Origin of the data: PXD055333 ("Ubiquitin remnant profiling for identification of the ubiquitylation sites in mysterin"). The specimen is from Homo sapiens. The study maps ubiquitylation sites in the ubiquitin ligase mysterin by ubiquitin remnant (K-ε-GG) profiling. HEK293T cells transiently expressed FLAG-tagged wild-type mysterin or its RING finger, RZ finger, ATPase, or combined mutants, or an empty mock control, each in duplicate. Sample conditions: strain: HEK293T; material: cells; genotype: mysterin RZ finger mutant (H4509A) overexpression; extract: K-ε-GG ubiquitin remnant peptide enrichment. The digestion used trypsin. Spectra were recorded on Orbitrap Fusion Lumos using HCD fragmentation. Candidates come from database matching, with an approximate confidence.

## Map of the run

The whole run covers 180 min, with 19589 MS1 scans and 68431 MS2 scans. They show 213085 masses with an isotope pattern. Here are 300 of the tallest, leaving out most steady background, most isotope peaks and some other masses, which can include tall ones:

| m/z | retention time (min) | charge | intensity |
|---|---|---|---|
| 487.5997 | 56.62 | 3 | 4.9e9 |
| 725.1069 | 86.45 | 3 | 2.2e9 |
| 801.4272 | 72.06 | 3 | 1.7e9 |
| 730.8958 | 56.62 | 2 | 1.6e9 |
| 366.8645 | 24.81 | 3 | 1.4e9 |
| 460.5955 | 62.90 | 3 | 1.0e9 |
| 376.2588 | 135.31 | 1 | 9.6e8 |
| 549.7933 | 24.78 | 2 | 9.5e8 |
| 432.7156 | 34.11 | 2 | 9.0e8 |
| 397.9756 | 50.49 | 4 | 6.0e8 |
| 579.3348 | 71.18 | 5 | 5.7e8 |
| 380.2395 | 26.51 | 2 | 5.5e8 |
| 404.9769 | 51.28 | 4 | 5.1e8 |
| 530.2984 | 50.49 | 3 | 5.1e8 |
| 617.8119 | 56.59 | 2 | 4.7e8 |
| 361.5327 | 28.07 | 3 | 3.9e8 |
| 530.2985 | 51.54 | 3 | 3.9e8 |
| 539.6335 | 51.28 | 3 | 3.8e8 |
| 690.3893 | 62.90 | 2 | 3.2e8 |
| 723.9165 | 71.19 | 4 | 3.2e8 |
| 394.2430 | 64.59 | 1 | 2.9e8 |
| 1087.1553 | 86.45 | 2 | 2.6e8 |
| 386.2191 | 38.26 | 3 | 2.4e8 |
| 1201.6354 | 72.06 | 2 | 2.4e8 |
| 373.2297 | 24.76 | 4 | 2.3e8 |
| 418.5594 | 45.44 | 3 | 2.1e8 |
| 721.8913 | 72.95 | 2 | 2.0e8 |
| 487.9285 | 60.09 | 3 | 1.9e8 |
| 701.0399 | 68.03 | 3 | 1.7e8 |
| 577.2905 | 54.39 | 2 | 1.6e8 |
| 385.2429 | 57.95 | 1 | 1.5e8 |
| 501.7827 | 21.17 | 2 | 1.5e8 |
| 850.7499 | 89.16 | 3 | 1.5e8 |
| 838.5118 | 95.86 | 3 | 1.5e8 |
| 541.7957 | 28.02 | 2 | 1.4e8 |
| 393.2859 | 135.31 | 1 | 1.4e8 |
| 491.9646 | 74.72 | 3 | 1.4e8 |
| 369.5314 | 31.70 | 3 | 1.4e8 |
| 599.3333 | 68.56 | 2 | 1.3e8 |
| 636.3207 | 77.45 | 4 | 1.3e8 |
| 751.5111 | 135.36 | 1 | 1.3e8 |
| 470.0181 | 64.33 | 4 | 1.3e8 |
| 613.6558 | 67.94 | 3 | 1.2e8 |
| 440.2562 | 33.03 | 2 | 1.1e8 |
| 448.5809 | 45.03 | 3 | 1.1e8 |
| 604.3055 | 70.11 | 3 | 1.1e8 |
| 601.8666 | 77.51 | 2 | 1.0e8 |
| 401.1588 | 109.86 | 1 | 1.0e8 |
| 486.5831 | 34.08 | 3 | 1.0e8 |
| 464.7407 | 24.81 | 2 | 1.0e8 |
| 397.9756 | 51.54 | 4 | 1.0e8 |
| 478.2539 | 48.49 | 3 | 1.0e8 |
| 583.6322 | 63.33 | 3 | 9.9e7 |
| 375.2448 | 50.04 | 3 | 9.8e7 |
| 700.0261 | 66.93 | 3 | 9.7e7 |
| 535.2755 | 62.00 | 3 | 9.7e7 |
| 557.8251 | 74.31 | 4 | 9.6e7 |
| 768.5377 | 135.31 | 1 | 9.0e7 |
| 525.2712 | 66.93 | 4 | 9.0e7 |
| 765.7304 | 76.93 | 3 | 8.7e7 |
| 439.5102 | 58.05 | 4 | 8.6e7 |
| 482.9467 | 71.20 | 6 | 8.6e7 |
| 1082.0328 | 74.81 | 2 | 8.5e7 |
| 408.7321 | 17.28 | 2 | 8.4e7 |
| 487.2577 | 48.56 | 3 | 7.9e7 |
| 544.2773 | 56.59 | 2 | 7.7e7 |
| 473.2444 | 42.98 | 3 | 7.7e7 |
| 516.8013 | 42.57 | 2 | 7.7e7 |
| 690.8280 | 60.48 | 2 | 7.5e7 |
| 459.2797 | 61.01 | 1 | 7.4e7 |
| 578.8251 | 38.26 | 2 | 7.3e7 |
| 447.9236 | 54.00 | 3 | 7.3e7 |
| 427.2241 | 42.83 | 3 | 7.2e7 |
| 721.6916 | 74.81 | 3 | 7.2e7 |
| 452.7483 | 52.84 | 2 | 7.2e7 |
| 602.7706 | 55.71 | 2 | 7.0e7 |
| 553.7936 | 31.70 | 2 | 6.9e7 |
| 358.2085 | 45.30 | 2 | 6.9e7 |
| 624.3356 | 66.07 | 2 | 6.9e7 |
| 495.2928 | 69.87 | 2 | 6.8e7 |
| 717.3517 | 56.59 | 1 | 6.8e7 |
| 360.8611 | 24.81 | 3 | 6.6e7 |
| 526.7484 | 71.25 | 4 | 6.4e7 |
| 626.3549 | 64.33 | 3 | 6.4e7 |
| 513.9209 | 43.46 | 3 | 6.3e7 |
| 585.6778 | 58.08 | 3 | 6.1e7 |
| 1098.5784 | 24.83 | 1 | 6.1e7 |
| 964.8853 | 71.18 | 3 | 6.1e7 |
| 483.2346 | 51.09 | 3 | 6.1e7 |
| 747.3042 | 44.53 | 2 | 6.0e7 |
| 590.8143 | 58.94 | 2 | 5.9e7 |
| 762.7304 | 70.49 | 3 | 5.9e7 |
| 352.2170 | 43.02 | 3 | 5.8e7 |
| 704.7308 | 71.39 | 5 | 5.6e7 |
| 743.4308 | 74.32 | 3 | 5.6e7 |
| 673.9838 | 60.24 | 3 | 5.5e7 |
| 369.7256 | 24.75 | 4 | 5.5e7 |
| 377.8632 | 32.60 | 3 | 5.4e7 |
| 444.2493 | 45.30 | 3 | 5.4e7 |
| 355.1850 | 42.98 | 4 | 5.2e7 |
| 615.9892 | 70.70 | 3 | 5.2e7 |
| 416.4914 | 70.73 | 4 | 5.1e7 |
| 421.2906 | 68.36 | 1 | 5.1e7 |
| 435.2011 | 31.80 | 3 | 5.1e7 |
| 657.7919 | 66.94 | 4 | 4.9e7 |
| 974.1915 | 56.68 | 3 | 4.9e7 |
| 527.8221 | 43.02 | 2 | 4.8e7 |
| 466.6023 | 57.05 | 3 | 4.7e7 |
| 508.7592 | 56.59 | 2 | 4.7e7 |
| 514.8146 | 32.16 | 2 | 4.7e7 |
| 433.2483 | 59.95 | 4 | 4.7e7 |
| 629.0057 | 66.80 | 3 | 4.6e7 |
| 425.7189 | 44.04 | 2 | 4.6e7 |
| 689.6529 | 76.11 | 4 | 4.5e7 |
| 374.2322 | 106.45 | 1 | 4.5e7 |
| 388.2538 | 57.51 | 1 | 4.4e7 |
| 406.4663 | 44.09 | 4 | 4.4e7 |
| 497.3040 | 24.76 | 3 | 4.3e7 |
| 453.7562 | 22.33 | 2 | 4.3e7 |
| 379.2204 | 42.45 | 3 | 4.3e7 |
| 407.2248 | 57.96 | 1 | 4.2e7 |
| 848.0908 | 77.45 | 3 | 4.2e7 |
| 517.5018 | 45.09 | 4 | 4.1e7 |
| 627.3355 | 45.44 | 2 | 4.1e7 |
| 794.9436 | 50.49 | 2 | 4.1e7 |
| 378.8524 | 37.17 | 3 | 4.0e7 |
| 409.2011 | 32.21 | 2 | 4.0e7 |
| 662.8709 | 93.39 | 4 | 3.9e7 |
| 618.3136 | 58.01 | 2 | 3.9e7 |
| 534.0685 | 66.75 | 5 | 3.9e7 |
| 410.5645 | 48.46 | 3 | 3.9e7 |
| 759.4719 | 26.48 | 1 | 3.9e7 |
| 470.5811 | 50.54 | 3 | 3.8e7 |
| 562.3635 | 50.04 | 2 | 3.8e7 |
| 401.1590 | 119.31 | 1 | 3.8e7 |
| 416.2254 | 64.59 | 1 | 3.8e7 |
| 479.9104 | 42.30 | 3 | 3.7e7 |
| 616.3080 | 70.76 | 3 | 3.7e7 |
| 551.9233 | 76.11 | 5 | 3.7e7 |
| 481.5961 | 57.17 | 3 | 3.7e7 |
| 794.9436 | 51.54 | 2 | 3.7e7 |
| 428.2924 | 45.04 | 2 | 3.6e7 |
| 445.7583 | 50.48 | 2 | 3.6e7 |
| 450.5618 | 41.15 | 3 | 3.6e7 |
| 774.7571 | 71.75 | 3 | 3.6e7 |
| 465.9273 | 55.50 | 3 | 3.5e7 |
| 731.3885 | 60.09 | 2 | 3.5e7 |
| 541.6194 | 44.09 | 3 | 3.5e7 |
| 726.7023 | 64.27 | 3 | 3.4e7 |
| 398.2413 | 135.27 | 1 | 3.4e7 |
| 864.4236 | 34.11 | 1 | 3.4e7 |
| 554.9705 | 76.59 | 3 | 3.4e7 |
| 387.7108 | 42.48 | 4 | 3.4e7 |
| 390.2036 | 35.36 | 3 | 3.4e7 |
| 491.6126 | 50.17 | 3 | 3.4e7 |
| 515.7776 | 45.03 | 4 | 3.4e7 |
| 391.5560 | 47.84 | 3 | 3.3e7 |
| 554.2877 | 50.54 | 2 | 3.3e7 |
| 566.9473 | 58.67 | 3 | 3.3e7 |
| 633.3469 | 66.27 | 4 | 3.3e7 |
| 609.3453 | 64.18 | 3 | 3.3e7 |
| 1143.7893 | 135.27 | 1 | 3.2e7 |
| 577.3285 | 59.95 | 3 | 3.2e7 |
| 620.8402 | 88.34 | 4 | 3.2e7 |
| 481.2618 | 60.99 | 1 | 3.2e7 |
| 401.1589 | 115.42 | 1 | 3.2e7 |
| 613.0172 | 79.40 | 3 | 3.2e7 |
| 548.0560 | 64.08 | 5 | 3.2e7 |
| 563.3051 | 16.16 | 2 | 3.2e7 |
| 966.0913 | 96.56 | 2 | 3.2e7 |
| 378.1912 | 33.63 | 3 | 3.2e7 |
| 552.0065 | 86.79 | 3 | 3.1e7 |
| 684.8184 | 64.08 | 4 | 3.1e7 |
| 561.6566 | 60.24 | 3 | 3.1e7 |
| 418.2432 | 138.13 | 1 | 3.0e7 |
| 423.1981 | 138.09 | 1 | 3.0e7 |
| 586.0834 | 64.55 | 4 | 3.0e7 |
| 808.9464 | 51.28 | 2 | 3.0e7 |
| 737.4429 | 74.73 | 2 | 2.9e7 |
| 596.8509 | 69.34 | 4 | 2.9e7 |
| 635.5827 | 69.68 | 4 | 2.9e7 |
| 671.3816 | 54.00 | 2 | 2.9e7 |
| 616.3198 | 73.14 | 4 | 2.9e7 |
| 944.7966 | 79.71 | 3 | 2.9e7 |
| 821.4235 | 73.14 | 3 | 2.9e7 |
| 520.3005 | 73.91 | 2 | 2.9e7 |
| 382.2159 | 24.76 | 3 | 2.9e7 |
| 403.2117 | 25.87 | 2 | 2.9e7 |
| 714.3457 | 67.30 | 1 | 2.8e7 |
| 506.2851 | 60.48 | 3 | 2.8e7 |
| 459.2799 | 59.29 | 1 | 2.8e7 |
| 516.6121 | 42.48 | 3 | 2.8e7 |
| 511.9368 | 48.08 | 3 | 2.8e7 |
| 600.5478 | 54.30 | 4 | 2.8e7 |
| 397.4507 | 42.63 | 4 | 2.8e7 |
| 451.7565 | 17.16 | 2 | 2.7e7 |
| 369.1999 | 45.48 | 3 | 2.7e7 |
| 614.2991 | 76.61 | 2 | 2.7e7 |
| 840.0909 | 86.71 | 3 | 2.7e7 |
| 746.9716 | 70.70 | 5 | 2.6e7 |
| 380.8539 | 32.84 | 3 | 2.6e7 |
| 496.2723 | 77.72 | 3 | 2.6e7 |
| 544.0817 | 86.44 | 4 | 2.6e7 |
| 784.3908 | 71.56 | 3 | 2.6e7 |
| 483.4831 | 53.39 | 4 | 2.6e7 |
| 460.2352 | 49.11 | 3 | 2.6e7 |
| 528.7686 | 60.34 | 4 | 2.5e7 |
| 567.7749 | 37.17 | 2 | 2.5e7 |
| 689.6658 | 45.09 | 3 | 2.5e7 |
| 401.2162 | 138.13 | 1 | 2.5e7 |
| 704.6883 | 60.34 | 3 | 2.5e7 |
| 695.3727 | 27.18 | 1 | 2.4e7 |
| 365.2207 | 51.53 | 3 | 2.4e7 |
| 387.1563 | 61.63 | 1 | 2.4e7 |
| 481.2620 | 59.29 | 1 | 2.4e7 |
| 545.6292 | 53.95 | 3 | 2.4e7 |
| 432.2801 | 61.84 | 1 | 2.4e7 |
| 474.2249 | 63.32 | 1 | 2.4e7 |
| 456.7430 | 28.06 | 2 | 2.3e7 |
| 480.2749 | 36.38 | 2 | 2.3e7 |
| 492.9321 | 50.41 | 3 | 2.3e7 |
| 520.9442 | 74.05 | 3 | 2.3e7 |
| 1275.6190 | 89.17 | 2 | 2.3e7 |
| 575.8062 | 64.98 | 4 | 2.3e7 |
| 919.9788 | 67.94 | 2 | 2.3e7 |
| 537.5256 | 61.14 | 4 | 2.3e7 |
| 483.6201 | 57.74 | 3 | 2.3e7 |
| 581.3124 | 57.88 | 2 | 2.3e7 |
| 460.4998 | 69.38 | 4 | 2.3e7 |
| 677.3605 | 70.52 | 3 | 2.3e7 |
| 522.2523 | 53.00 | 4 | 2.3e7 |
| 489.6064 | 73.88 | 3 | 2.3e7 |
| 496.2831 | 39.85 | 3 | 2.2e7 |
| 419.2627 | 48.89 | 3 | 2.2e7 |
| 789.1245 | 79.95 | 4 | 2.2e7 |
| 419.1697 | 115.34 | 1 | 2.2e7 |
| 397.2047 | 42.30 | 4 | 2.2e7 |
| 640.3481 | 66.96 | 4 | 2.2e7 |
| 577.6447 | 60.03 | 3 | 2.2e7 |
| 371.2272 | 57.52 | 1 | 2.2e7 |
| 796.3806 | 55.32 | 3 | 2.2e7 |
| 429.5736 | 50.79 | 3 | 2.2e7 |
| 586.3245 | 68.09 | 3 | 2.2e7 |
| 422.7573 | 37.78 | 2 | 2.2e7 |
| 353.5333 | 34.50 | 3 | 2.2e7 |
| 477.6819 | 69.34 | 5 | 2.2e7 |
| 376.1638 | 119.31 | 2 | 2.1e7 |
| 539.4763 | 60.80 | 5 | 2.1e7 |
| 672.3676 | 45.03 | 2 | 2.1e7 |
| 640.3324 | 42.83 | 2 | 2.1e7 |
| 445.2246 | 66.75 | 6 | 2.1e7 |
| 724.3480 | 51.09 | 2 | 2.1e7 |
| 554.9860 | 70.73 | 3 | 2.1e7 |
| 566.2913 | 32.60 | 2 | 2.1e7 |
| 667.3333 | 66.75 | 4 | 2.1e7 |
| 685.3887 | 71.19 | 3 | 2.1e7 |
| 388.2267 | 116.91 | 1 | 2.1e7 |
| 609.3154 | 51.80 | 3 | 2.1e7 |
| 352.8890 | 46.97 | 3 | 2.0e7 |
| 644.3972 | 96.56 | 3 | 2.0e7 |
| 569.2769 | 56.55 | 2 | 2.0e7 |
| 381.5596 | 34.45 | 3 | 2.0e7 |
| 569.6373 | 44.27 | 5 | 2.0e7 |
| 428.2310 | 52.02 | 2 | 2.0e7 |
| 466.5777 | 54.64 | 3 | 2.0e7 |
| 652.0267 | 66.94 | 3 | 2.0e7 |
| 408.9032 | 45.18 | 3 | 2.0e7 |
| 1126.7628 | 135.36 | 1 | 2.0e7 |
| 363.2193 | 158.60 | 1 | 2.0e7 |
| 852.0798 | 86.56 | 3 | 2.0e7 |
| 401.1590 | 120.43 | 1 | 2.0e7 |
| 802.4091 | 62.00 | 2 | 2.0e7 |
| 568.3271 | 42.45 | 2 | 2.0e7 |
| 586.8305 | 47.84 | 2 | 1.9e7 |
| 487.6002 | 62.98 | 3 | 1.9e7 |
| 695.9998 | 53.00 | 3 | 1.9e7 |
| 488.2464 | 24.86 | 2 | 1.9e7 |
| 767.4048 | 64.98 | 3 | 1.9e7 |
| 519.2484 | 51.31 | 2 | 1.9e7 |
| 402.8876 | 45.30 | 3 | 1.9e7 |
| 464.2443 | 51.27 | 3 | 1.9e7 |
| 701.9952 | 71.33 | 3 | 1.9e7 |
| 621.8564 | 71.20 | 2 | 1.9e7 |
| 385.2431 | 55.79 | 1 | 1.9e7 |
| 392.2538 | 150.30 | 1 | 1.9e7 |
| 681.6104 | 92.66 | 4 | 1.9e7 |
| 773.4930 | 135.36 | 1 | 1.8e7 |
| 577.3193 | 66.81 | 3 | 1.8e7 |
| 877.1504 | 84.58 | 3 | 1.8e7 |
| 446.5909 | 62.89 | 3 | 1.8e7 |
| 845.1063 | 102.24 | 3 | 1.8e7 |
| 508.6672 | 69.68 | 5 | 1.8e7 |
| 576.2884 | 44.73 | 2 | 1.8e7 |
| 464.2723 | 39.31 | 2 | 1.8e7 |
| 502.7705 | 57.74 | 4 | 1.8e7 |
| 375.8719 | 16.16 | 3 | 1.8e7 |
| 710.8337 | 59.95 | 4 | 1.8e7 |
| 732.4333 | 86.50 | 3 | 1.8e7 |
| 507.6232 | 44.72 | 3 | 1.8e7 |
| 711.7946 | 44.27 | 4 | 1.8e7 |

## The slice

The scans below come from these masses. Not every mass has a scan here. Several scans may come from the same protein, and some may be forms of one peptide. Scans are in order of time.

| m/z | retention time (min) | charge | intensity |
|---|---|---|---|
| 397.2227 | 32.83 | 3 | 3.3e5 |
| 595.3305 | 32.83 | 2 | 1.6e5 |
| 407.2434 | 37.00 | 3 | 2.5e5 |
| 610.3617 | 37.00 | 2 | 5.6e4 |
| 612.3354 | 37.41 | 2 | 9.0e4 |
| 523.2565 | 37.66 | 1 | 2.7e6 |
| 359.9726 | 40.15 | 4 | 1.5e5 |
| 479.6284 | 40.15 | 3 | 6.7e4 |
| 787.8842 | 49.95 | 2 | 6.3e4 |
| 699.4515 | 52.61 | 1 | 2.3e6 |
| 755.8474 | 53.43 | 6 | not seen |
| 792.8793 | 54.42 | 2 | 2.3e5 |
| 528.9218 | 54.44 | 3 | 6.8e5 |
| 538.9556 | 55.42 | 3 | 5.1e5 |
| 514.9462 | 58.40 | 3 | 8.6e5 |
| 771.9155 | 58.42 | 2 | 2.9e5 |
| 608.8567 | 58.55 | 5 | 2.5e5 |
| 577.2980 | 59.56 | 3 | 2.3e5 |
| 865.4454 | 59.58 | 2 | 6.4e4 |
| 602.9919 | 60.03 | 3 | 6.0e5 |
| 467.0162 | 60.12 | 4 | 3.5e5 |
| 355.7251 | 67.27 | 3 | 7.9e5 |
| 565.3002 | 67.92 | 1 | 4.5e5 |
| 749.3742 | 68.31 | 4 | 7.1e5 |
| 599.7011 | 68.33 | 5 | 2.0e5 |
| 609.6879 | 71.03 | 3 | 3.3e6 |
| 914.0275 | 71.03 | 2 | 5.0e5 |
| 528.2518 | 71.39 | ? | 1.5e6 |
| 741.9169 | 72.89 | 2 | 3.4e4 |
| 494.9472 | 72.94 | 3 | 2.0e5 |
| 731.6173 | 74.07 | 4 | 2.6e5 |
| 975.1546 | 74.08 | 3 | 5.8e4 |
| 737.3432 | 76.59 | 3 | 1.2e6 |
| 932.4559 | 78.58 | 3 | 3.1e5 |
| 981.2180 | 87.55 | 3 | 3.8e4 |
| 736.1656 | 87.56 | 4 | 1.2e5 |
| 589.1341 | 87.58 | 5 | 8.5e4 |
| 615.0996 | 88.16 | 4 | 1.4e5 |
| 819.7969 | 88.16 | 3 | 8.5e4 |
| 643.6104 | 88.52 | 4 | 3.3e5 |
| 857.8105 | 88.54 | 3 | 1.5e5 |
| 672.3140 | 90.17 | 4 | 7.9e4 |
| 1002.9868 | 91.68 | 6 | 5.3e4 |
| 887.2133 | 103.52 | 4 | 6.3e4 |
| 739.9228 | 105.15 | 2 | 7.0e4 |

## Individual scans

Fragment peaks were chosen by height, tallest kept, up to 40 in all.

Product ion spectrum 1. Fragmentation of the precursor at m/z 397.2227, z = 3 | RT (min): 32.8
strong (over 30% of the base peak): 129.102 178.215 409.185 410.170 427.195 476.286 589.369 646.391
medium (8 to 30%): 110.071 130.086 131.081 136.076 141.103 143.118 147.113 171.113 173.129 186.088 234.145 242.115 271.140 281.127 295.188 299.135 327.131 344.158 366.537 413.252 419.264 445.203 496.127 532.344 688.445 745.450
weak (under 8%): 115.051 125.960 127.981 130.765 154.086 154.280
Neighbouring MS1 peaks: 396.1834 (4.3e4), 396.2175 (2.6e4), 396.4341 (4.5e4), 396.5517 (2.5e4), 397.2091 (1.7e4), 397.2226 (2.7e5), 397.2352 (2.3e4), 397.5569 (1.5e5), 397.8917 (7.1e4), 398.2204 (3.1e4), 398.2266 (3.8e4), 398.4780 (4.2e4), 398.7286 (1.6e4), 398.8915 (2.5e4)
Peptide: QGSATVGLK[GG]SK
Certainty: 0.99
Source protein: Proteasome subunit alpha type-1 (PSMA1, P25786)
Annotated peaks: 147.113 (y(1)), 234.145 (y(2)), 476.286 (y(3)), 589.369 (y(4)), 295.188 (y(4)^2), 646.391 (y(5)), 186.088 (b(2)), 344.158 (b(4)), 445.203 (b(5)), 129.102 (y(1)-H2O), 130.086 (y(1)-NH3), 327.131 (b(4)-NH3), 427.195 (b(5)-H2O), 143.118 (internal GL-CO), 171.113 (internal GL), 413.252 (internal GLK[GG])

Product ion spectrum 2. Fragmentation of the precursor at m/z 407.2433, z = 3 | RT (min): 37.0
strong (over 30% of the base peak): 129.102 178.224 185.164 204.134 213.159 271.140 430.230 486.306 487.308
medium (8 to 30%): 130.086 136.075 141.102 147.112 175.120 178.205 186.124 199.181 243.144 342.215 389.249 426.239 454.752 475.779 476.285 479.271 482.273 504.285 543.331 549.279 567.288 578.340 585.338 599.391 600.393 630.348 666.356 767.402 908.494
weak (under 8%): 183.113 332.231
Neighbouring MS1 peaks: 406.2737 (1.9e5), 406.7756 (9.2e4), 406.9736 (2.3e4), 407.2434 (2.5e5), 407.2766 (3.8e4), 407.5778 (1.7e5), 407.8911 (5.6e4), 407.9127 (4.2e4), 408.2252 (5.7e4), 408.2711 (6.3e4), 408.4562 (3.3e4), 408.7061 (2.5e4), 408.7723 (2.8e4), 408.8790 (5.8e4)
Peptide: VLVK[GG]VHPEGK
Certainty: 0.99
Source protein: 26S proteasome regulatory subunit 8 (PSMC5, P62195)
Annotated peaks: 147.112 (y(1)), 204.134 (y(2)), 430.230 (y(4)), 567.288 (y(5)), 666.356 (y(6)), 908.494 (y(7)), 454.752 (y(7)^2), 504.285 (y(8)^2), 213.159 (b(2)), 129.102 (y(1)-H2O), 130.086 (y(1)-NH3), 186.124 (y(2)-H2O), 549.279 (y(5)-H2O), 185.164 (a(2)), 342.215 (internal VK[GG]), 479.271 (internal K[GG]VH), 578.340 (internal VK[GG]VH)

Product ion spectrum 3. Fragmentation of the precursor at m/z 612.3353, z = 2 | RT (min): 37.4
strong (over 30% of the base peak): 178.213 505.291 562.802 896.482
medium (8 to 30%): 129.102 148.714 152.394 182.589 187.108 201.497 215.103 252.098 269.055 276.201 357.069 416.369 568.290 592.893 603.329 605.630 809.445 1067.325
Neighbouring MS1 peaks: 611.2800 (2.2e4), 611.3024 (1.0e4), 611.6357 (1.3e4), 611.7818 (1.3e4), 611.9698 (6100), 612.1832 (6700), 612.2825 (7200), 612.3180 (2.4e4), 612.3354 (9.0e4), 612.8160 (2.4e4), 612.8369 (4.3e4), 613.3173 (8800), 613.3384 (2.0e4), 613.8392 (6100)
Peptide: VDLSEKYK[GG]K
Certainty: 0.50
Lower-ranked matches: VDLSEK[GG]YKK (0.35); VDLSEKYKK[GG] (0.10)
Same sequence; the site is what is uncertain.
Source protein: Matrin-3 (MATR3, P43243)
Annotated peaks, assuming the first: 809.445 (y(5)), 896.482 (y(6)), 505.291 (y(7)^2), 562.802 (y(8)^2), 215.103 (b(2)), 129.102 (y(1)-H2O), 187.108 (a(2)), 603.329 (precursor-H2O^2)

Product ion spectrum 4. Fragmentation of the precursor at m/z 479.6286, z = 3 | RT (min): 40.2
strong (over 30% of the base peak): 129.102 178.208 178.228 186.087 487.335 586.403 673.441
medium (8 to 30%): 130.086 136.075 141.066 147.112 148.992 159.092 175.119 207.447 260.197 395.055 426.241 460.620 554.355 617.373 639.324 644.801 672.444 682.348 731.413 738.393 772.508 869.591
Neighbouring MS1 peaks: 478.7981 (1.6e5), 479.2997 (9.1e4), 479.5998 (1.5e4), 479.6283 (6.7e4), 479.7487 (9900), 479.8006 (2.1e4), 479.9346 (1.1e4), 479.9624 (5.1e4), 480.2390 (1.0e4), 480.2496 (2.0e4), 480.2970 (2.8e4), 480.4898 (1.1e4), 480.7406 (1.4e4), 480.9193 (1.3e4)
Peptide: SK[GG]THAVLVALKR
Certainty: 0.99
Source protein: Proteasome subunit alpha type-1 (PSMA1, P25786)
Annotated peaks: 175.119 (y(1)), 487.335 (y(4)), 586.403 (y(5)), 869.591 (y(8)), 554.355 (y(10)^2), 639.324 (b(5)), 738.393 (b(6)), 426.241 (b(7)^2)

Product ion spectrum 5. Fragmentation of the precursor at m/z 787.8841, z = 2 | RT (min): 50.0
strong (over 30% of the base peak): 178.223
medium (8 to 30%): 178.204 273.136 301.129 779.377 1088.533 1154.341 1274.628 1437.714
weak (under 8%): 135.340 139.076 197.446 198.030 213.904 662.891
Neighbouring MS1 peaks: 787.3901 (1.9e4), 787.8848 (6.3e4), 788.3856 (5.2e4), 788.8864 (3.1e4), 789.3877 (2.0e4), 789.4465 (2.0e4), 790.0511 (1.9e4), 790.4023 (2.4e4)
Peptide: HYWEVEVGDK[GG]AK
Certainty: 0.50
Lower-ranked matches: HYWEVEVGDKAK[GG] (0.10)
Same sequence; the site is what is uncertain.
Source protein: Zinc finger protein RFP (TRIM27, P14373), if the peptide is right
Annotated peaks, assuming the first: 1274.628 (y(10)), 1437.714 (y(11)), 301.129 (b(2)), 273.136 (a(2)), 779.377 (precursor-NH3^2)

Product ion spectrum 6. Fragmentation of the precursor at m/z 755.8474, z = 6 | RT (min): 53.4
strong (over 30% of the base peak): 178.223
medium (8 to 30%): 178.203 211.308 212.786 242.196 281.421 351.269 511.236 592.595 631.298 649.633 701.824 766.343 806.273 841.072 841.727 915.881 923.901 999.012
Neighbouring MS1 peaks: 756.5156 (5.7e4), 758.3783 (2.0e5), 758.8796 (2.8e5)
Peptide: HSLEGHLRDENNEEDAYPDNVHAAAEEK[GG]SAIQANDHHPR
Certainty: 0.60
Source protein: Cationic amino acid transporter 2 (SLC7A2, P52569), if the peptide is right
Annotated peaks: 841.072 (y(22)^3), 701.824 (b(12)^2), 766.343 (b(13)^2), 511.236 (b(13)^3), 592.595 (b(15)^3), 923.901 (b(16)^2)

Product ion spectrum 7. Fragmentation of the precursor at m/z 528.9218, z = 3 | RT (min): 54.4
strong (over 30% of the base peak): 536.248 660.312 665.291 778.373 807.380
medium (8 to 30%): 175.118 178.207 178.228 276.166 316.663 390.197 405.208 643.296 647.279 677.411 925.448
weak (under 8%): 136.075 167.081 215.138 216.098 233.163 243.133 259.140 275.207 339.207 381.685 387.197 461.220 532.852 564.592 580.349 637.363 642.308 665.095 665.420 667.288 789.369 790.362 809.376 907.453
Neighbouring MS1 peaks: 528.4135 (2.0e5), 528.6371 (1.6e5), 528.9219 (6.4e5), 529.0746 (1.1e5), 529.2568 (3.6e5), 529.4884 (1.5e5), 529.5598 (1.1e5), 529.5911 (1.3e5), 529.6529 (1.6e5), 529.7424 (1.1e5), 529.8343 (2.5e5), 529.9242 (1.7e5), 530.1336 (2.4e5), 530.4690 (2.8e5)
Peptide: MK[GG]SQAFIEMETR
Certainty: 0.99
Source protein: Matrin-3 (MATR3, P43243)
Annotated peaks: 175.118 (y(1)), 276.166 (y(2)), 405.208 (y(3)), 536.248 (y(4)), 665.291 (y(5)), 778.373 (y(6)), 925.448 (y(7)), 461.220 (b(3)), 660.312 (b(5)), 807.380 (b(6)), 259.140 (y(2)-NH3), 387.197 (y(3)-H2O), 647.279 (y(5)-H2O), 789.369 (b(6)-H2O), 215.138 (internal IE-CO), 216.098 (internal SQ), 243.133 (internal IE)

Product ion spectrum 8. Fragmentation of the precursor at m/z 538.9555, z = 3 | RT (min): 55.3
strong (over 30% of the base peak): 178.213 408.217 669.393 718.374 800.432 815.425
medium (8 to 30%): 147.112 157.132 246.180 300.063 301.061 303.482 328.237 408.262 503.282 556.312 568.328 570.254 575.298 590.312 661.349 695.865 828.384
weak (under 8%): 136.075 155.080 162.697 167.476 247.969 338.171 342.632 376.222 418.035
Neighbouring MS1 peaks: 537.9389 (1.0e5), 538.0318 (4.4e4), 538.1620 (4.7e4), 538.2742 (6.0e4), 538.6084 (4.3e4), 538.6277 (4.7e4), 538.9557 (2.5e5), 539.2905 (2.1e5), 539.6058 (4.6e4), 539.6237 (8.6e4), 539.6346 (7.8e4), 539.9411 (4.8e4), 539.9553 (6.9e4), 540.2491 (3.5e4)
Peptide: K[GG]IAELMPGASGAEVK
Certainty: 0.99
Source protein: 26S proteasome regulatory subunit 8 (PSMC5, P62195)
Annotated peaks: 147.112 (y(1)), 246.180 (y(2)), 503.282 (y(5)), 590.312 (y(6)), 661.349 (y(7)), 718.374 (y(8)), 815.425 (y(9)), 408.217 (y(9)^2), 556.312 (b(4)), 669.393 (b(5)), 800.432 (b(6)), 328.237 (a(2)), 155.080 (internal PG)

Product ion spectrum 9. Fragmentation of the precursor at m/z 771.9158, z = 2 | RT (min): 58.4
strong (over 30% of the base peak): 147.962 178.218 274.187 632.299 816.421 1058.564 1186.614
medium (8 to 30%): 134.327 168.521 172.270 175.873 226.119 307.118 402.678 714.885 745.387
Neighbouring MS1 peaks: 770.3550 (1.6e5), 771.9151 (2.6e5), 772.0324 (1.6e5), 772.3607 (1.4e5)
Peptide: GSVIQK[GG]ALGGEDVR
Certainty: 0.90
Source protein: Alpha-2-HS-glycoprotein (AHSG, P12763, Bos taurus), a common contaminant
Annotated peaks: 274.187 (y(2)), 632.299 (y(6)), 745.387 (y(7)), 816.421 (y(8)), 1058.564 (y(9)), 1186.614 (y(10)), 226.119 (b(3)-H2O)

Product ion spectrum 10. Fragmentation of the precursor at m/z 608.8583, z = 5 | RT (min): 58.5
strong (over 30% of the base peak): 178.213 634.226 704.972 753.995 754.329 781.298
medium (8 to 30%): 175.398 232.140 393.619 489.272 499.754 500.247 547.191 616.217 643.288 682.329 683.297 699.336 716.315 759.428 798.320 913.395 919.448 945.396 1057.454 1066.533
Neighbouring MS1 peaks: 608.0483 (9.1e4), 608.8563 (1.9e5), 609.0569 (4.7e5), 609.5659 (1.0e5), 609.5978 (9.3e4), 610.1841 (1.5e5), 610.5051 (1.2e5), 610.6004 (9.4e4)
Peptide: C[Carbamidomethyl]RDDSFFGETSHNYHK[GG]FDSEYER
Certainty: 0.90
Source protein: Matrin-3 (MATR3, P43243)
Annotated peaks: 683.297 (y(5)), 798.320 (y(6)), 945.396 (y(7)), 913.395 (y(13)^2), 704.972 (y(16)^3), 753.995 (y(17)^3), 547.191 (b(4)), 634.226 (b(5)), 781.298 (b(6)), 616.217 (b(5)-H2O), 754.329 (y(17)^3 iso1)

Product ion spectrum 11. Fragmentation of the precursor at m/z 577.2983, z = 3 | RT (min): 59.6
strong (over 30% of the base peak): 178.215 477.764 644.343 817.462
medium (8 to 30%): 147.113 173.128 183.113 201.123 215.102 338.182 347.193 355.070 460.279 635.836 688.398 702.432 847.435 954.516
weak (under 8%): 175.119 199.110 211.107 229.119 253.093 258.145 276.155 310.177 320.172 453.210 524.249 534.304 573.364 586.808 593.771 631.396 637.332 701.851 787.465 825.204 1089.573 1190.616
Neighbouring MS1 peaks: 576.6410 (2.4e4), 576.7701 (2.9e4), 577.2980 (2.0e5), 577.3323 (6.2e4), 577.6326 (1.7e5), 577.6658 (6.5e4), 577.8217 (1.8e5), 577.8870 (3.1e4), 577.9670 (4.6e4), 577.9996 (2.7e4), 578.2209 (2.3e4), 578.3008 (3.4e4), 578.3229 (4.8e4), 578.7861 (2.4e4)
Peptide: EVVDPTK[GG]C[Carbamidomethyl]NLLAEK
Certainty: 0.99
Source protein: Alpha-2-HS-glycoprotein (AHSG, P12763, Bos taurus), a common contaminant
Annotated peaks: 147.113 (y(1)), 276.155 (y(2)), 347.193 (y(3)), 460.279 (y(4)), 573.364 (y(5)), 847.435 (y(7)), 1089.573 (y(8)), 1190.616 (y(9)), 644.343 (y(10)^2), 701.851 (y(11)^2), 229.119 (b(2)), 258.145 (y(2)-H2O), 586.808 (y(9)-H2O^2), 635.836 (y(10)-NH3^2), 211.107 (b(2)-H2O), 310.177 (b(3)-H2O), 201.123 (a(2))

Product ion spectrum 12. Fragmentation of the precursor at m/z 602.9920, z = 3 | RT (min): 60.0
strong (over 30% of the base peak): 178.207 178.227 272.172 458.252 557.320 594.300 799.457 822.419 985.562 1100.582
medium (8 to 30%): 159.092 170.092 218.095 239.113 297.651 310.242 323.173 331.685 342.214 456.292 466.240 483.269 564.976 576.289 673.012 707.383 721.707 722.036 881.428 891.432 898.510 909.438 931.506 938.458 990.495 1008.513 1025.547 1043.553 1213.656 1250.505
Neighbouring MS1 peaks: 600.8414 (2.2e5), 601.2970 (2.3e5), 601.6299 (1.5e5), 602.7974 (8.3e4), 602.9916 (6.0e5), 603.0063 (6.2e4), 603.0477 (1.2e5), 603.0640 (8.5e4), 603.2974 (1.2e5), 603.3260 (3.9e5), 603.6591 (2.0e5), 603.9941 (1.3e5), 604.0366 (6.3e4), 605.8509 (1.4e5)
Peptide: HTLNQIDSVK[GG]VWPR
Certainty: 0.99
Source protein: Alpha-2-HS-glycoprotein (AHSG, P12763, Bos taurus), a common contaminant
Annotated peaks: 272.172 (y(2)), 458.252 (y(3)), 557.320 (y(4)), 799.457 (y(5)), 985.562 (y(7)), 1100.582 (y(8)), 1213.656 (y(9)), 239.113 (b(2)), 466.240 (b(4)), 594.300 (b(5)), 297.651 (b(5)^2), 707.383 (b(6)), 822.419 (b(7)), 909.438 (b(8)), 1008.513 (b(9)), 576.289 (b(5)-H2O), 891.432 (b(8)-H2O), 990.495 (b(9)-H2O), 342.214 (internal VK[GG]), 159.092 (Imm-W)

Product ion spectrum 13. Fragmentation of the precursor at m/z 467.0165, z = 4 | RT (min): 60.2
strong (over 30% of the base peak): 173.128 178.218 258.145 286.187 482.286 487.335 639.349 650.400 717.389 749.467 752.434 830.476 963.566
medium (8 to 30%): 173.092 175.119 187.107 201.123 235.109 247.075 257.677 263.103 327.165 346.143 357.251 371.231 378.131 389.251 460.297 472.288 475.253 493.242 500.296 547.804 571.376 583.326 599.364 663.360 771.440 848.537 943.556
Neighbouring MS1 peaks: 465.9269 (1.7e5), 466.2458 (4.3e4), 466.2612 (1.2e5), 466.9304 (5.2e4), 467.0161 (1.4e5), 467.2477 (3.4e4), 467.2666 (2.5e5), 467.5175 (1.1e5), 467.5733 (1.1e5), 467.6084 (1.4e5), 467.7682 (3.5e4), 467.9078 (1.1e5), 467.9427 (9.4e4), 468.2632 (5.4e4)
Peptide: RK[GG]TVTAMDVVYALKR
Certainty: 0.99
Source protein: Histone H4 (H4C1, P62805)
Annotated peaks: 175.119 (y(1)), 487.335 (y(4)), 650.400 (y(5)), 749.467 (y(6)), 848.537 (y(7)), 963.566 (y(8)), 482.286 (y(8)^2), 547.804 (y(9)^2), 583.326 (y(10)^2), 500.296 (b(3)), 599.364 (b(4)), 771.440 (b(6)), 286.187 (y(2)-NH3), 346.143 (internal MDV)

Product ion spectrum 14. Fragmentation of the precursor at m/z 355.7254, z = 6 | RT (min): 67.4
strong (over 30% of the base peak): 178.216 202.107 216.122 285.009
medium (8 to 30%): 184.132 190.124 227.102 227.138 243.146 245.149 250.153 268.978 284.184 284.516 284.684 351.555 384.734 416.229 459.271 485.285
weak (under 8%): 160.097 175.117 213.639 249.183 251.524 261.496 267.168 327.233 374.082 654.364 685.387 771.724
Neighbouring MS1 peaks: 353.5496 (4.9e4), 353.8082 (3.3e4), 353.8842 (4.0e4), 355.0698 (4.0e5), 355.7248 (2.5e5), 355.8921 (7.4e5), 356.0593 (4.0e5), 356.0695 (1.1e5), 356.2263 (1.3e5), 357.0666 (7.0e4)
Peptide: no reliable match

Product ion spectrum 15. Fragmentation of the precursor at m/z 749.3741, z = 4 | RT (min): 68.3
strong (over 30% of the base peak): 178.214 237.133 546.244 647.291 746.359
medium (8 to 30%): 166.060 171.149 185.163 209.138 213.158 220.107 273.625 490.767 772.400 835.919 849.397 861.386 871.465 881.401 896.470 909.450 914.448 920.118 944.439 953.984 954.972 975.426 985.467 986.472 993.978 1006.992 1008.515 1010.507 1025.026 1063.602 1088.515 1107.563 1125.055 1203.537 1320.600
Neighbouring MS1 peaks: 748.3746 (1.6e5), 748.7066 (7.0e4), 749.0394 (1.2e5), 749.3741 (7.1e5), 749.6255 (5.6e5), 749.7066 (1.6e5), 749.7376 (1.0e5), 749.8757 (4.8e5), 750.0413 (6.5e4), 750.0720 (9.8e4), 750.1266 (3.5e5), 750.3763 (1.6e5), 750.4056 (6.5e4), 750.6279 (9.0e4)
Peptide: VHPEGK[GG]FVVDVDKNIDINDVTPNC[Carbamidomethyl]R
Certainty: 0.90
Source protein: 26S proteasome regulatory subunit 8 (PSMC5, P62195)
Annotated peaks: 546.244 (y(4)), 273.625 (y(4)^2), 647.291 (y(5)), 746.359 (y(6)), 861.386 (y(7)), 975.426 (y(8)), 1088.515 (y(9)), 1203.537 (y(10)), 944.439 (y(16)^2), 993.978 (y(17)^2), 920.118 (y(23)^3), 237.133 (b(2)), 909.450 (b(7)), 1008.515 (b(8)), 896.470 (b(15)^2), 953.984 (b(16)^2), 1125.055 (b(19)^2), 985.467 (y(17)-NH3^2), 209.138 (a(2)), 772.400 (internal PEGK[GG]FV)

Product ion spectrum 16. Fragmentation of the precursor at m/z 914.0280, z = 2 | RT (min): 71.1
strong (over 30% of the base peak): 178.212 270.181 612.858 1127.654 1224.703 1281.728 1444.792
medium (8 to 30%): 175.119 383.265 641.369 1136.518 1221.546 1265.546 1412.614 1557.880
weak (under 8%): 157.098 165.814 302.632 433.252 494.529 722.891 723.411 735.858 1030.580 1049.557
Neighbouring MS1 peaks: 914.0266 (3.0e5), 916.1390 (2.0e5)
Peptide: GVLLYGPPGTGK[GG]TLLAR
Certainty: 0.99
Source protein: 26S proteasome regulatory subunit 8 (PSMC5, P62195)
Annotated peaks: 175.119 (y(1)), 1127.654 (y(10)), 1224.703 (y(11)), 612.858 (y(11)^2), 1281.728 (y(12)), 641.369 (y(12)^2), 1444.792 (y(13)), 722.891 (y(13)^2), 1557.880 (y(14)), 157.098 (b(2)), 270.181 (b(3)), 383.265 (b(4))

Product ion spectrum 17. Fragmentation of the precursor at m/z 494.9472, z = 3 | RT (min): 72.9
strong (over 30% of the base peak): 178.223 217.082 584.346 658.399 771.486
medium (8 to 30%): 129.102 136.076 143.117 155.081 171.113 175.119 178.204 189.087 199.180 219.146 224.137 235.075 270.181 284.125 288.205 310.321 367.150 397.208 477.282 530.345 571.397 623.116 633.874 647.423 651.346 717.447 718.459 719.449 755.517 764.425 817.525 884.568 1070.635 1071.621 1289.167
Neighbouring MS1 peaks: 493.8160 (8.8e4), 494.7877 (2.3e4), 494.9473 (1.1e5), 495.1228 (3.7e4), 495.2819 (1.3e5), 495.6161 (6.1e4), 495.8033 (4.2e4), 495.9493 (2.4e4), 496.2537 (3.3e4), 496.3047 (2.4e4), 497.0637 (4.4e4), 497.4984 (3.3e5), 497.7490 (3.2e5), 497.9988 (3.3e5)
Peptide: TDVPGELLQK[GG]LR
Certainty: 0.99
Source protein: DNA repair protein XRCC3 (XRCC3, O43542)
Annotated peaks: 175.119 (y(1)), 288.205 (y(2)), 530.345 (y(3)), 658.399 (y(4)), 771.486 (y(5)), 884.568 (y(6)), 1070.635 (y(8)), 584.346 (y(9)^2), 633.874 (y(10)^2), 217.082 (b(2)), 189.087 (a(2)), 284.125 (internal PGE), 397.208 (internal PGEL)

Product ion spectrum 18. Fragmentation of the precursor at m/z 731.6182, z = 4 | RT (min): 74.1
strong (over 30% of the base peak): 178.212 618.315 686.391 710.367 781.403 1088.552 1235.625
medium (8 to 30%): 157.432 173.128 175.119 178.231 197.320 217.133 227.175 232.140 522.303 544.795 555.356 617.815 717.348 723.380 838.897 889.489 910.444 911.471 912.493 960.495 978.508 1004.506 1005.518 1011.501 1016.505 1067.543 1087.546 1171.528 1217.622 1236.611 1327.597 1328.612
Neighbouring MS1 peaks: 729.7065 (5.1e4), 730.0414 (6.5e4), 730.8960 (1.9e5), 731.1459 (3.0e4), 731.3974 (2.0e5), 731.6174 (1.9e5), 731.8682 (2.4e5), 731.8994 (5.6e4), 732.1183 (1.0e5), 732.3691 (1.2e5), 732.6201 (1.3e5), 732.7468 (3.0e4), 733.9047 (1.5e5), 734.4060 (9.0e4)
Peptide: KIAELMPGASGAEVK[GG]GVC[Carbamidomethyl]TEAGMYALR
Certainty: 0.90
Source protein: 26S proteasome regulatory subunit 8 (PSMC5, P62195)
Annotated peaks: 175.119 (y(1)), 522.303 (y(4)), 710.367 (y(6)), 781.403 (y(7)), 910.444 (y(8)), 1011.501 (y(9)), 1171.528 (y(10)), 1327.597 (y(12)), 555.356 (b(5)), 686.391 (b(6))

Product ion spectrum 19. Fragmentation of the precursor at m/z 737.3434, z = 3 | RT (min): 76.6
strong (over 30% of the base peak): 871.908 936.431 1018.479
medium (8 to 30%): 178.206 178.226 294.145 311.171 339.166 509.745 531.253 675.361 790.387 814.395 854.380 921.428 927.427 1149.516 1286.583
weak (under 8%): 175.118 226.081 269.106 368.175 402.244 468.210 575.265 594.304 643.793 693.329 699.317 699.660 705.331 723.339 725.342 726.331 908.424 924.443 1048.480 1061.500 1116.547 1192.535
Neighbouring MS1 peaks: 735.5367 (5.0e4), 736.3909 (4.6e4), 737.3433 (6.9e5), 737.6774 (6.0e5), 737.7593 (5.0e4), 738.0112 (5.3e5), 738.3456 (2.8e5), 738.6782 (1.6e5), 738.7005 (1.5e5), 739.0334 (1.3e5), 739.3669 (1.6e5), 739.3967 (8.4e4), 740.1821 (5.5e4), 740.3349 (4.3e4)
Peptide: [Gln->pyro-Glu]-QNIEDK[GG]VHMPMDC[Carbamidomethyl]INIR
Certainty: 0.99
Source protein: Pleckstrin homology domain-containing family B member 2 (PLEKHB2, Q96CS7)
Annotated peaks: 175.118 (y(1)), 402.244 (y(3)), 675.361 (y(5)), 790.387 (y(6)), 921.428 (y(7)), 1018.479 (y(8)), 509.745 (y(8)^2), 1149.516 (y(9)), 575.265 (y(9)^2), 1286.583 (y(10)), 643.793 (y(10)^2), 693.329 (y(11)^2), 814.395 (y(12)^2), 871.908 (y(13)^2), 936.431 (y(14)^2), 226.081 (b(2)), 339.166 (b(3)), 468.210 (b(4)), 924.443 (b(7)), 1061.500 (b(8)), 531.253 (b(8)^2), 1192.535 (b(9)), 927.427 (y(14)-H2O^2), 311.171 (a(3)), 269.106 (internal HM), 368.175 (internal VHM)

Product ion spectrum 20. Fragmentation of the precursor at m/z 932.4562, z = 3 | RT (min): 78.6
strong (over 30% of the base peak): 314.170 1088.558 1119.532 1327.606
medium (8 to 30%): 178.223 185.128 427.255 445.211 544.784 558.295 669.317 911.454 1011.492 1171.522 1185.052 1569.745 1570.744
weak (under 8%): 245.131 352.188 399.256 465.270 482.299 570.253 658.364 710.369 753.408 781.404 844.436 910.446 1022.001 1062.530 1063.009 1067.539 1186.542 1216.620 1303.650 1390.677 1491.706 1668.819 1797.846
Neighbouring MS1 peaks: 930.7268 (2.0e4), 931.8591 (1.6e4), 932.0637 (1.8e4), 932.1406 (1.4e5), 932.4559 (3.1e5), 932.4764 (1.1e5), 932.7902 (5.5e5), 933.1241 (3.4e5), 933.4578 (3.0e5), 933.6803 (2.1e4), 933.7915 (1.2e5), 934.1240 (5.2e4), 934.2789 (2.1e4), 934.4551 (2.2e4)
Against scan 18, the neutral mass is about 128.10 Da lighter. The peaks in common include scan 18's y(6), y(7), y(8), y(9), y(10) and y(12). Moved by the same mass: scan 18's b(5) to 427.255 (b(4) here), b(6) to 558.295 (b(5) here).
Peptide: IAELMPGASGAEVK[GG]GVC[Carbamidomethyl]TEAGMYALR
Certainty: 0.99
Source protein: 26S proteasome regulatory subunit 8 (PSMC5, P62195)
Annotated peaks: 710.369 (y(6)), 781.404 (y(7)), 910.446 (y(8)), 1011.492 (y(9)), 1171.522 (y(10)), 1327.606 (y(12)), 1569.745 (y(13)), 1668.819 (y(14)), 1797.846 (y(15)), 1119.532 (y(21)^2), 1185.052 (y(22)^2), 185.128 (b(2)), 314.170 (b(3)), 427.255 (b(4)), 558.295 (b(5)), 1063.009 (b(21)-H2O^2), 399.256 (a(4)), 245.131 (internal LM), 445.211 (internal AELM), 1570.744 (y(13) iso1)

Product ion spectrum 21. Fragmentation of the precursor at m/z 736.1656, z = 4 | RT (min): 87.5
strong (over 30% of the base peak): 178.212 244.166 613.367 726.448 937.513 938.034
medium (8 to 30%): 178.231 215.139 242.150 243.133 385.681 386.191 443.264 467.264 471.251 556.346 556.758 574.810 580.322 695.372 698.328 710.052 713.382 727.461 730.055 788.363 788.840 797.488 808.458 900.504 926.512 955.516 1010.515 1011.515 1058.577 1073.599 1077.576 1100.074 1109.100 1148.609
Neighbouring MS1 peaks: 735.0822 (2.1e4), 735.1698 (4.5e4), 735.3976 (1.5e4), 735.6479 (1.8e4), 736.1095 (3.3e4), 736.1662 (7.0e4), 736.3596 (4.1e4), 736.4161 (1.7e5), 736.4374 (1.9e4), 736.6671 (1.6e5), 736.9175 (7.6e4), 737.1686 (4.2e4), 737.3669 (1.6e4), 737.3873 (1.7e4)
Peptide: EIK[GG]EVIELPVKHPELFEALGIAQPK
Certainty: 0.99
Source protein: 26S proteasome regulatory subunit 8 (PSMC5, P62195)
Annotated peaks: 244.166 (y(2)), 443.264 (y(4)), 556.346 (y(5)), 613.367 (y(6)), 726.448 (y(7)), 797.488 (y(8)), 1073.599 (y(10)), 1058.577 (y(19)^2), 900.504 (y(23)^3), 243.133 (b(2)), 713.382 (b(5)), 955.516 (b(7)), 467.264 (b(3)-H2O), 695.372 (b(5)-H2O), 808.458 (b(6)-H2O), 1148.609 (b(9)-NH3), 574.810 (b(9)-NH3^2), 1100.074 (b(18)-NH3^2), 215.139 (a(2)), 242.150 (internal ALG)

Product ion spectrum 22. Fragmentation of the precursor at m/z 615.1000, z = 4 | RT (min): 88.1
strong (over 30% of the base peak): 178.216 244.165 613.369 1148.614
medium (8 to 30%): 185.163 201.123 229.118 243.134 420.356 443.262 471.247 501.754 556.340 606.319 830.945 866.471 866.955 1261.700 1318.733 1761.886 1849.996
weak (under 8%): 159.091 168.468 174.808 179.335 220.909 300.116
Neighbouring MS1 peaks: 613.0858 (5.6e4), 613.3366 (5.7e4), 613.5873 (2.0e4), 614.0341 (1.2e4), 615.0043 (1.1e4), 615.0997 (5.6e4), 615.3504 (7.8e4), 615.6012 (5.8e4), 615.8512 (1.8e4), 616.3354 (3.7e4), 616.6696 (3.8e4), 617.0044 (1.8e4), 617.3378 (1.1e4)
Relative to scan 21, the neutral mass is about 484.26 Da lighter. Recurring here: scan 21's y(2), y(4), y(5) and y(6). Shifted by that mass: scan 21's b(5) to 229.118 (b(2) here), b(7) to 471.247 (b(4) here).
Peptide: EVIELPVKHPELFEALGIAQPK
Certainty: 0.90
Source protein: 26S proteasome regulatory subunit 8 (PSMC5, P62195)
Annotated peaks: 244.165 (y(2)), 443.262 (y(4)), 556.340 (y(5)), 613.369 (y(6)), 229.118 (b(2)), 471.247 (b(4)), 830.945 (b(14)^2), 866.471 (b(15)^2), 201.123 (a(2)), 243.134 (internal IE)

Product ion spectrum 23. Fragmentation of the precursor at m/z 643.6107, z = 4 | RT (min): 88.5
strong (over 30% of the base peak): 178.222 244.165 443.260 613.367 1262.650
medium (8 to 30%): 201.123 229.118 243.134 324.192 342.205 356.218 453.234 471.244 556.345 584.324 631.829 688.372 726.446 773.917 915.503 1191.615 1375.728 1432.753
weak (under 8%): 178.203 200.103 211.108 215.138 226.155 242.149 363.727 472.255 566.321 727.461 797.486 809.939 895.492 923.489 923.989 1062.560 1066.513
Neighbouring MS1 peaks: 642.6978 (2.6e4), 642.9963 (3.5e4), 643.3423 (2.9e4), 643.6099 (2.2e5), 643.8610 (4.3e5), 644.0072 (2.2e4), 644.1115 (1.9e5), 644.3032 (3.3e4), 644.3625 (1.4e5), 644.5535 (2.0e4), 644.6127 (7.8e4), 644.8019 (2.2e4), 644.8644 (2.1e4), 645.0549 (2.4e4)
Against scan 22, the neutral mass is about 114.04 Da heavier. The peaks in common include scan 22's b(2), b(4), y(2), y(4), y(5) and y(6). Moved by the same mass, divided by the ion's charge: that scan's b(15)^2 to 923.489.
Peptide: EVIELPVK[GG]HPELFEALGIAQPK
Certainty: 0.90
Source protein: 26S proteasome regulatory subunit 8 (PSMC5, P62195)
Annotated peaks: 244.165 (y(2)), 443.260 (y(4)), 556.345 (y(5)), 613.367 (y(6)), 726.446 (y(7)), 363.727 (y(7)^2), 797.486 (y(8)), 229.118 (b(2)), 342.205 (b(3)), 471.244 (b(4)), 584.324 (b(5)), 923.489 (b(15)^2), 226.155 (y(2)-H2O), 211.108 (b(2)-H2O), 324.192 (b(3)-H2O), 453.234 (b(4)-H2O), 566.321 (b(5)-H2O), 201.123 (a(2)), 200.103 (internal AQ), 215.138 (internal IE-CO), 242.149 (internal ALG), 243.134 (internal IE), 356.218 (internal IEL), 923.989 (b(15)^2 iso1)

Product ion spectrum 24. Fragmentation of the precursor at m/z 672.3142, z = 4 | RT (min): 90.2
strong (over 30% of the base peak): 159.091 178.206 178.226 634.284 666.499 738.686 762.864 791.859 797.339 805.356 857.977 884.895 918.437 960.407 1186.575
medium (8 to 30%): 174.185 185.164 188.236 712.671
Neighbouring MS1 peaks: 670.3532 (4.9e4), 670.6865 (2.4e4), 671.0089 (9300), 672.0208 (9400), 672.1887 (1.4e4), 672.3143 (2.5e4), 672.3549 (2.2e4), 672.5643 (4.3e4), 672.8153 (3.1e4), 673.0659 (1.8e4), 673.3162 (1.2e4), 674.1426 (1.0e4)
Peptide: K[GG]NWFDLWSDGHLIYYDDQTR
Certainty: 0.90
Source protein: Pleckstrin homology domain-containing family B member 2 (PLEKHB2, Q96CS7)
Annotated peaks: 634.284 (y(5)), 797.339 (y(6)), 960.407 (y(7)), 1186.575 (y(9)), 791.859 (y(13)^2), 884.895 (y(14)^2), 805.356 (b(5)), 918.437 (b(6)), 159.091 (Imm-W)

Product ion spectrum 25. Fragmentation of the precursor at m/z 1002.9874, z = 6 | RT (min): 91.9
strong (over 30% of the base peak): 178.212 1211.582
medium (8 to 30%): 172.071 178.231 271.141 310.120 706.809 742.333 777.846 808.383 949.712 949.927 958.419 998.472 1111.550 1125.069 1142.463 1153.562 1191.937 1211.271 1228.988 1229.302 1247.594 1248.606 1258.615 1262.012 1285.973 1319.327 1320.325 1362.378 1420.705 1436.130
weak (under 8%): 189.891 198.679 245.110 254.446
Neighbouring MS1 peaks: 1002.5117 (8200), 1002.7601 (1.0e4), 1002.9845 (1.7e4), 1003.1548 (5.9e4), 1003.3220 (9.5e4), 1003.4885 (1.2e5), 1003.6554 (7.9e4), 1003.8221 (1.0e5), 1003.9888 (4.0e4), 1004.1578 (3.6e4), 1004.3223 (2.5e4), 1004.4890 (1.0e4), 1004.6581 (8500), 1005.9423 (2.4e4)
Peptide: no peptide assigned

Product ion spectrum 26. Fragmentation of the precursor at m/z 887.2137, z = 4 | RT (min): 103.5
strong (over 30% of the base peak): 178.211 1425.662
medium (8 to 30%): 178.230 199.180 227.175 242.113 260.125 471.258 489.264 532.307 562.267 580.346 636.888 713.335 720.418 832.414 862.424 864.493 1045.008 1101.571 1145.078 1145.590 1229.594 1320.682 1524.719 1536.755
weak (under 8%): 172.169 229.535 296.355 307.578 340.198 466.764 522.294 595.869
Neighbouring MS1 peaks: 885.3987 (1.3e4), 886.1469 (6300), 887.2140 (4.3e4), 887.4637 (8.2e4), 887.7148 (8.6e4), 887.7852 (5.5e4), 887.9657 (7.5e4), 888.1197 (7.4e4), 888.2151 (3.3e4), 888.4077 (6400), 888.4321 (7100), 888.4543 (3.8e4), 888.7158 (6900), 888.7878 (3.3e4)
Peptide: ILPNK[GG]VDPLVSLMMVEKVPDSTYEMIGGLDK
Certainty: 0.45
Lower-ranked matches: ILPNKVDPLVSLMMVEK[GG]VPDSTYEMIGGLDK (0.10)
Same sequence; the site is what is uncertain.
Source protein: 26S proteasome regulatory subunit 8 (PSMC5, P62195), if the peptide is right
Annotated peaks, assuming the first: 489.264 (y(5)), 862.424 (y(8)), 1425.662 (y(13)), 713.335 (y(13)^2), 1524.719 (y(14)), 227.175 (b(2)), 471.258 (y(5)-H2O), 199.180 (a(2))

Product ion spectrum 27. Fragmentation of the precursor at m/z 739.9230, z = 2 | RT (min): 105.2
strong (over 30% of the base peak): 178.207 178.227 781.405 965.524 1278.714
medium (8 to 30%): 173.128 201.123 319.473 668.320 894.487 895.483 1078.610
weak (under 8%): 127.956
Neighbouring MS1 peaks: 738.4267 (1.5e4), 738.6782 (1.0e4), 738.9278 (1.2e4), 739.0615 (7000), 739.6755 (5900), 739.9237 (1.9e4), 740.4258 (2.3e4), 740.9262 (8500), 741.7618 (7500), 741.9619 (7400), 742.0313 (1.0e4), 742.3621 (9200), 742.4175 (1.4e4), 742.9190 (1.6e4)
Peptide: TVSLLALIMAYQR
Certainty: 0.99
Source protein: General transcription and DNA repair factor IIH helicase subunit XPD (ERCC2, P18074)
Annotated peaks: 668.320 (y(5)), 781.405 (y(6)), 894.487 (y(7)), 965.524 (y(8)), 1078.610 (y(9)), 1278.714 (y(11)), 201.123 (b(2)), 173.128 (a(2)), 895.483 (y(7) iso1)

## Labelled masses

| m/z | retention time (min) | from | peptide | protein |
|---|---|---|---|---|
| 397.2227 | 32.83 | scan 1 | QGSATVGLK[GG]SK | PSMA1 |
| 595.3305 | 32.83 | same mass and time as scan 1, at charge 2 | QGSATVGLK[GG]SK | PSMA1 |
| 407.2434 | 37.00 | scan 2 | VLVK[GG]VHPEGK | PSMC5 |
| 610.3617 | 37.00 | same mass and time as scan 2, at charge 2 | VLVK[GG]VHPEGK | PSMC5 |
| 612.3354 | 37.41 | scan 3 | VDLSEKYK[GG]K (site uncertain) | MATR3 |
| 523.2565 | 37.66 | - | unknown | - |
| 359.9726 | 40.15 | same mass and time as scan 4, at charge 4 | SK[GG]THAVLVALKR | PSMA1 |
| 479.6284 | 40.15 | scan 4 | SK[GG]THAVLVALKR | PSMA1 |
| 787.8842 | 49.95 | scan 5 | HYWEVEVGDK[GG]AK (uncertain) | TRIM27, if the peptide is right |
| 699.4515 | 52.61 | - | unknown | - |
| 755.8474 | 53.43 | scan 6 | HSLEGHLRDENNEEDAYPDNVHAAAEEK[GG]SAIQANDHHPR (uncertain) | SLC7A2, if the peptide is right |
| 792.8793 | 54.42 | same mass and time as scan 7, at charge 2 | MK[GG]SQAFIEMETR | MATR3 |
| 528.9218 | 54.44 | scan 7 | MK[GG]SQAFIEMETR | MATR3 |
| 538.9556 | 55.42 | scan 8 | K[GG]IAELMPGASGAEVK | PSMC5 |
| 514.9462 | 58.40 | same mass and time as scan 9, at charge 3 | GSVIQK[GG]ALGGEDVR | AHSG of Bos taurus, a contaminant |
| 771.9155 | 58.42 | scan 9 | GSVIQK[GG]ALGGEDVR | AHSG of Bos taurus, a contaminant |
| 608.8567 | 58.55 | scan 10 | C[Carbamidomethyl]RDDSFFGETSHNYHK[GG]FDSEYER | MATR3 |
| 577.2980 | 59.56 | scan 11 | EVVDPTK[GG]C[Carbamidomethyl]NLLAEK | AHSG of Bos taurus, a contaminant |
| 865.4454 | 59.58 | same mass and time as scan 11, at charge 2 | EVVDPTK[GG]C[Carbamidomethyl]NLLAEK | AHSG of Bos taurus, a contaminant |
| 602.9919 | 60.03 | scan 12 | HTLNQIDSVK[GG]VWPR | AHSG of Bos taurus, a contaminant |
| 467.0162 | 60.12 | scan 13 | RK[GG]TVTAMDVVYALKR | H4C1 |
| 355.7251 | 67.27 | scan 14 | unknown | - |
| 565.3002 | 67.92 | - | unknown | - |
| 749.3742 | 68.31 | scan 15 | VHPEGK[GG]FVVDVDKNIDINDVTPNC[Carbamidomethyl]R | PSMC5 |
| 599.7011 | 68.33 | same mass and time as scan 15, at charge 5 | VHPEGK[GG]FVVDVDKNIDINDVTPNC[Carbamidomethyl]R | PSMC5 |
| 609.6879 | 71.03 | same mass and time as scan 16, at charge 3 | GVLLYGPPGTGK[GG]TLLAR | PSMC5 |
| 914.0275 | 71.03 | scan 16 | GVLLYGPPGTGK[GG]TLLAR | PSMC5 |
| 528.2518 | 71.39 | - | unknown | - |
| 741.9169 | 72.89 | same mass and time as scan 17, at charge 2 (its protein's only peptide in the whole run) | TDVPGELLQK[GG]LR | XRCC3 (rests on one peptide) |
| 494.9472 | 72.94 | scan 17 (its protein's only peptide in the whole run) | TDVPGELLQK[GG]LR | XRCC3 (rests on one peptide) |
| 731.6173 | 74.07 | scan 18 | KIAELMPGASGAEVK[GG]GVC[Carbamidomethyl]TEAGMYALR | PSMC5 |
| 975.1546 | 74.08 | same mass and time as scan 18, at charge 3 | KIAELMPGASGAEVK[GG]GVC[Carbamidomethyl]TEAGMYALR | PSMC5 |
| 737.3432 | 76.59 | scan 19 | [Gln->pyro-Glu]-QNIEDK[GG]VHMPMDC[Carbamidomethyl]INIR | PLEKHB2 |
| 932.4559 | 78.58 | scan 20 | IAELMPGASGAEVK[GG]GVC[Carbamidomethyl]TEAGMYALR | PSMC5 |
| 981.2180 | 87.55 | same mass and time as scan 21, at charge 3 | EIK[GG]EVIELPVKHPELFEALGIAQPK | PSMC5 |
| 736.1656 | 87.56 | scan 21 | EIK[GG]EVIELPVKHPELFEALGIAQPK | PSMC5 |
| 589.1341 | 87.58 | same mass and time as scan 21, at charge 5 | EIK[GG]EVIELPVKHPELFEALGIAQPK | PSMC5 |
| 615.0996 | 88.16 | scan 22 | EVIELPVKHPELFEALGIAQPK | PSMC5 |
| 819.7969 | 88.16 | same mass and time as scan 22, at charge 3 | EVIELPVKHPELFEALGIAQPK | PSMC5 |
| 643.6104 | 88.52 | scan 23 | EVIELPVK[GG]HPELFEALGIAQPK | PSMC5 |
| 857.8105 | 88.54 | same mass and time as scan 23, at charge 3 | EVIELPVK[GG]HPELFEALGIAQPK | PSMC5 |
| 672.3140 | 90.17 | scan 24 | K[GG]NWFDLWSDGHLIYYDDQTR | PLEKHB2 |
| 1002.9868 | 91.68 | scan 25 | unknown | - |
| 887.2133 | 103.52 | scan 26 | ILPNK[GG]VDPLVSLMMVEKVPDSTYEMIGGLDK (only a guess) | PSMC5, if the peptide is right |
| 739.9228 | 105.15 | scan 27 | TVSLLALIMAYQR | ERCC2 |

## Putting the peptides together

- Scans 1 and 4: 2 peptides of Proteasome subunit alpha type-1 (PSMA1, P25786). These scans cover residues 31-51 of its 263 residues.
- Scans 2, 8, 15, 16, 18, 20, 21, 22 and 23: 8 peptides of 26S proteasome regulatory subunit 8 (PSMC5, P62195). These scans cover residues 85-113, 160-201 and 346-372 of its 406 residues. Scan 26 may belong here too.
- Scans 3, 7 and 10: 3 peptides of Matrin-3 (MATR3, P43243). These scans cover residues 230-252, 531-542 and 566-574 of its 847 residues.
- Scans 9, 11 and 12: 3 peptides of Alpha-2-HS-glycoprotein (AHSG, P12763, Bos taurus), a common contaminant. These scans cover residues 58-71, 212-225 and 232-245 of its 359 residues.
- Scans 19 and 24: 2 peptides of Pleckstrin homology domain-containing family B member 2 (PLEKHB2, Q96CS7). These scans cover residues 21-57 of its 222 residues.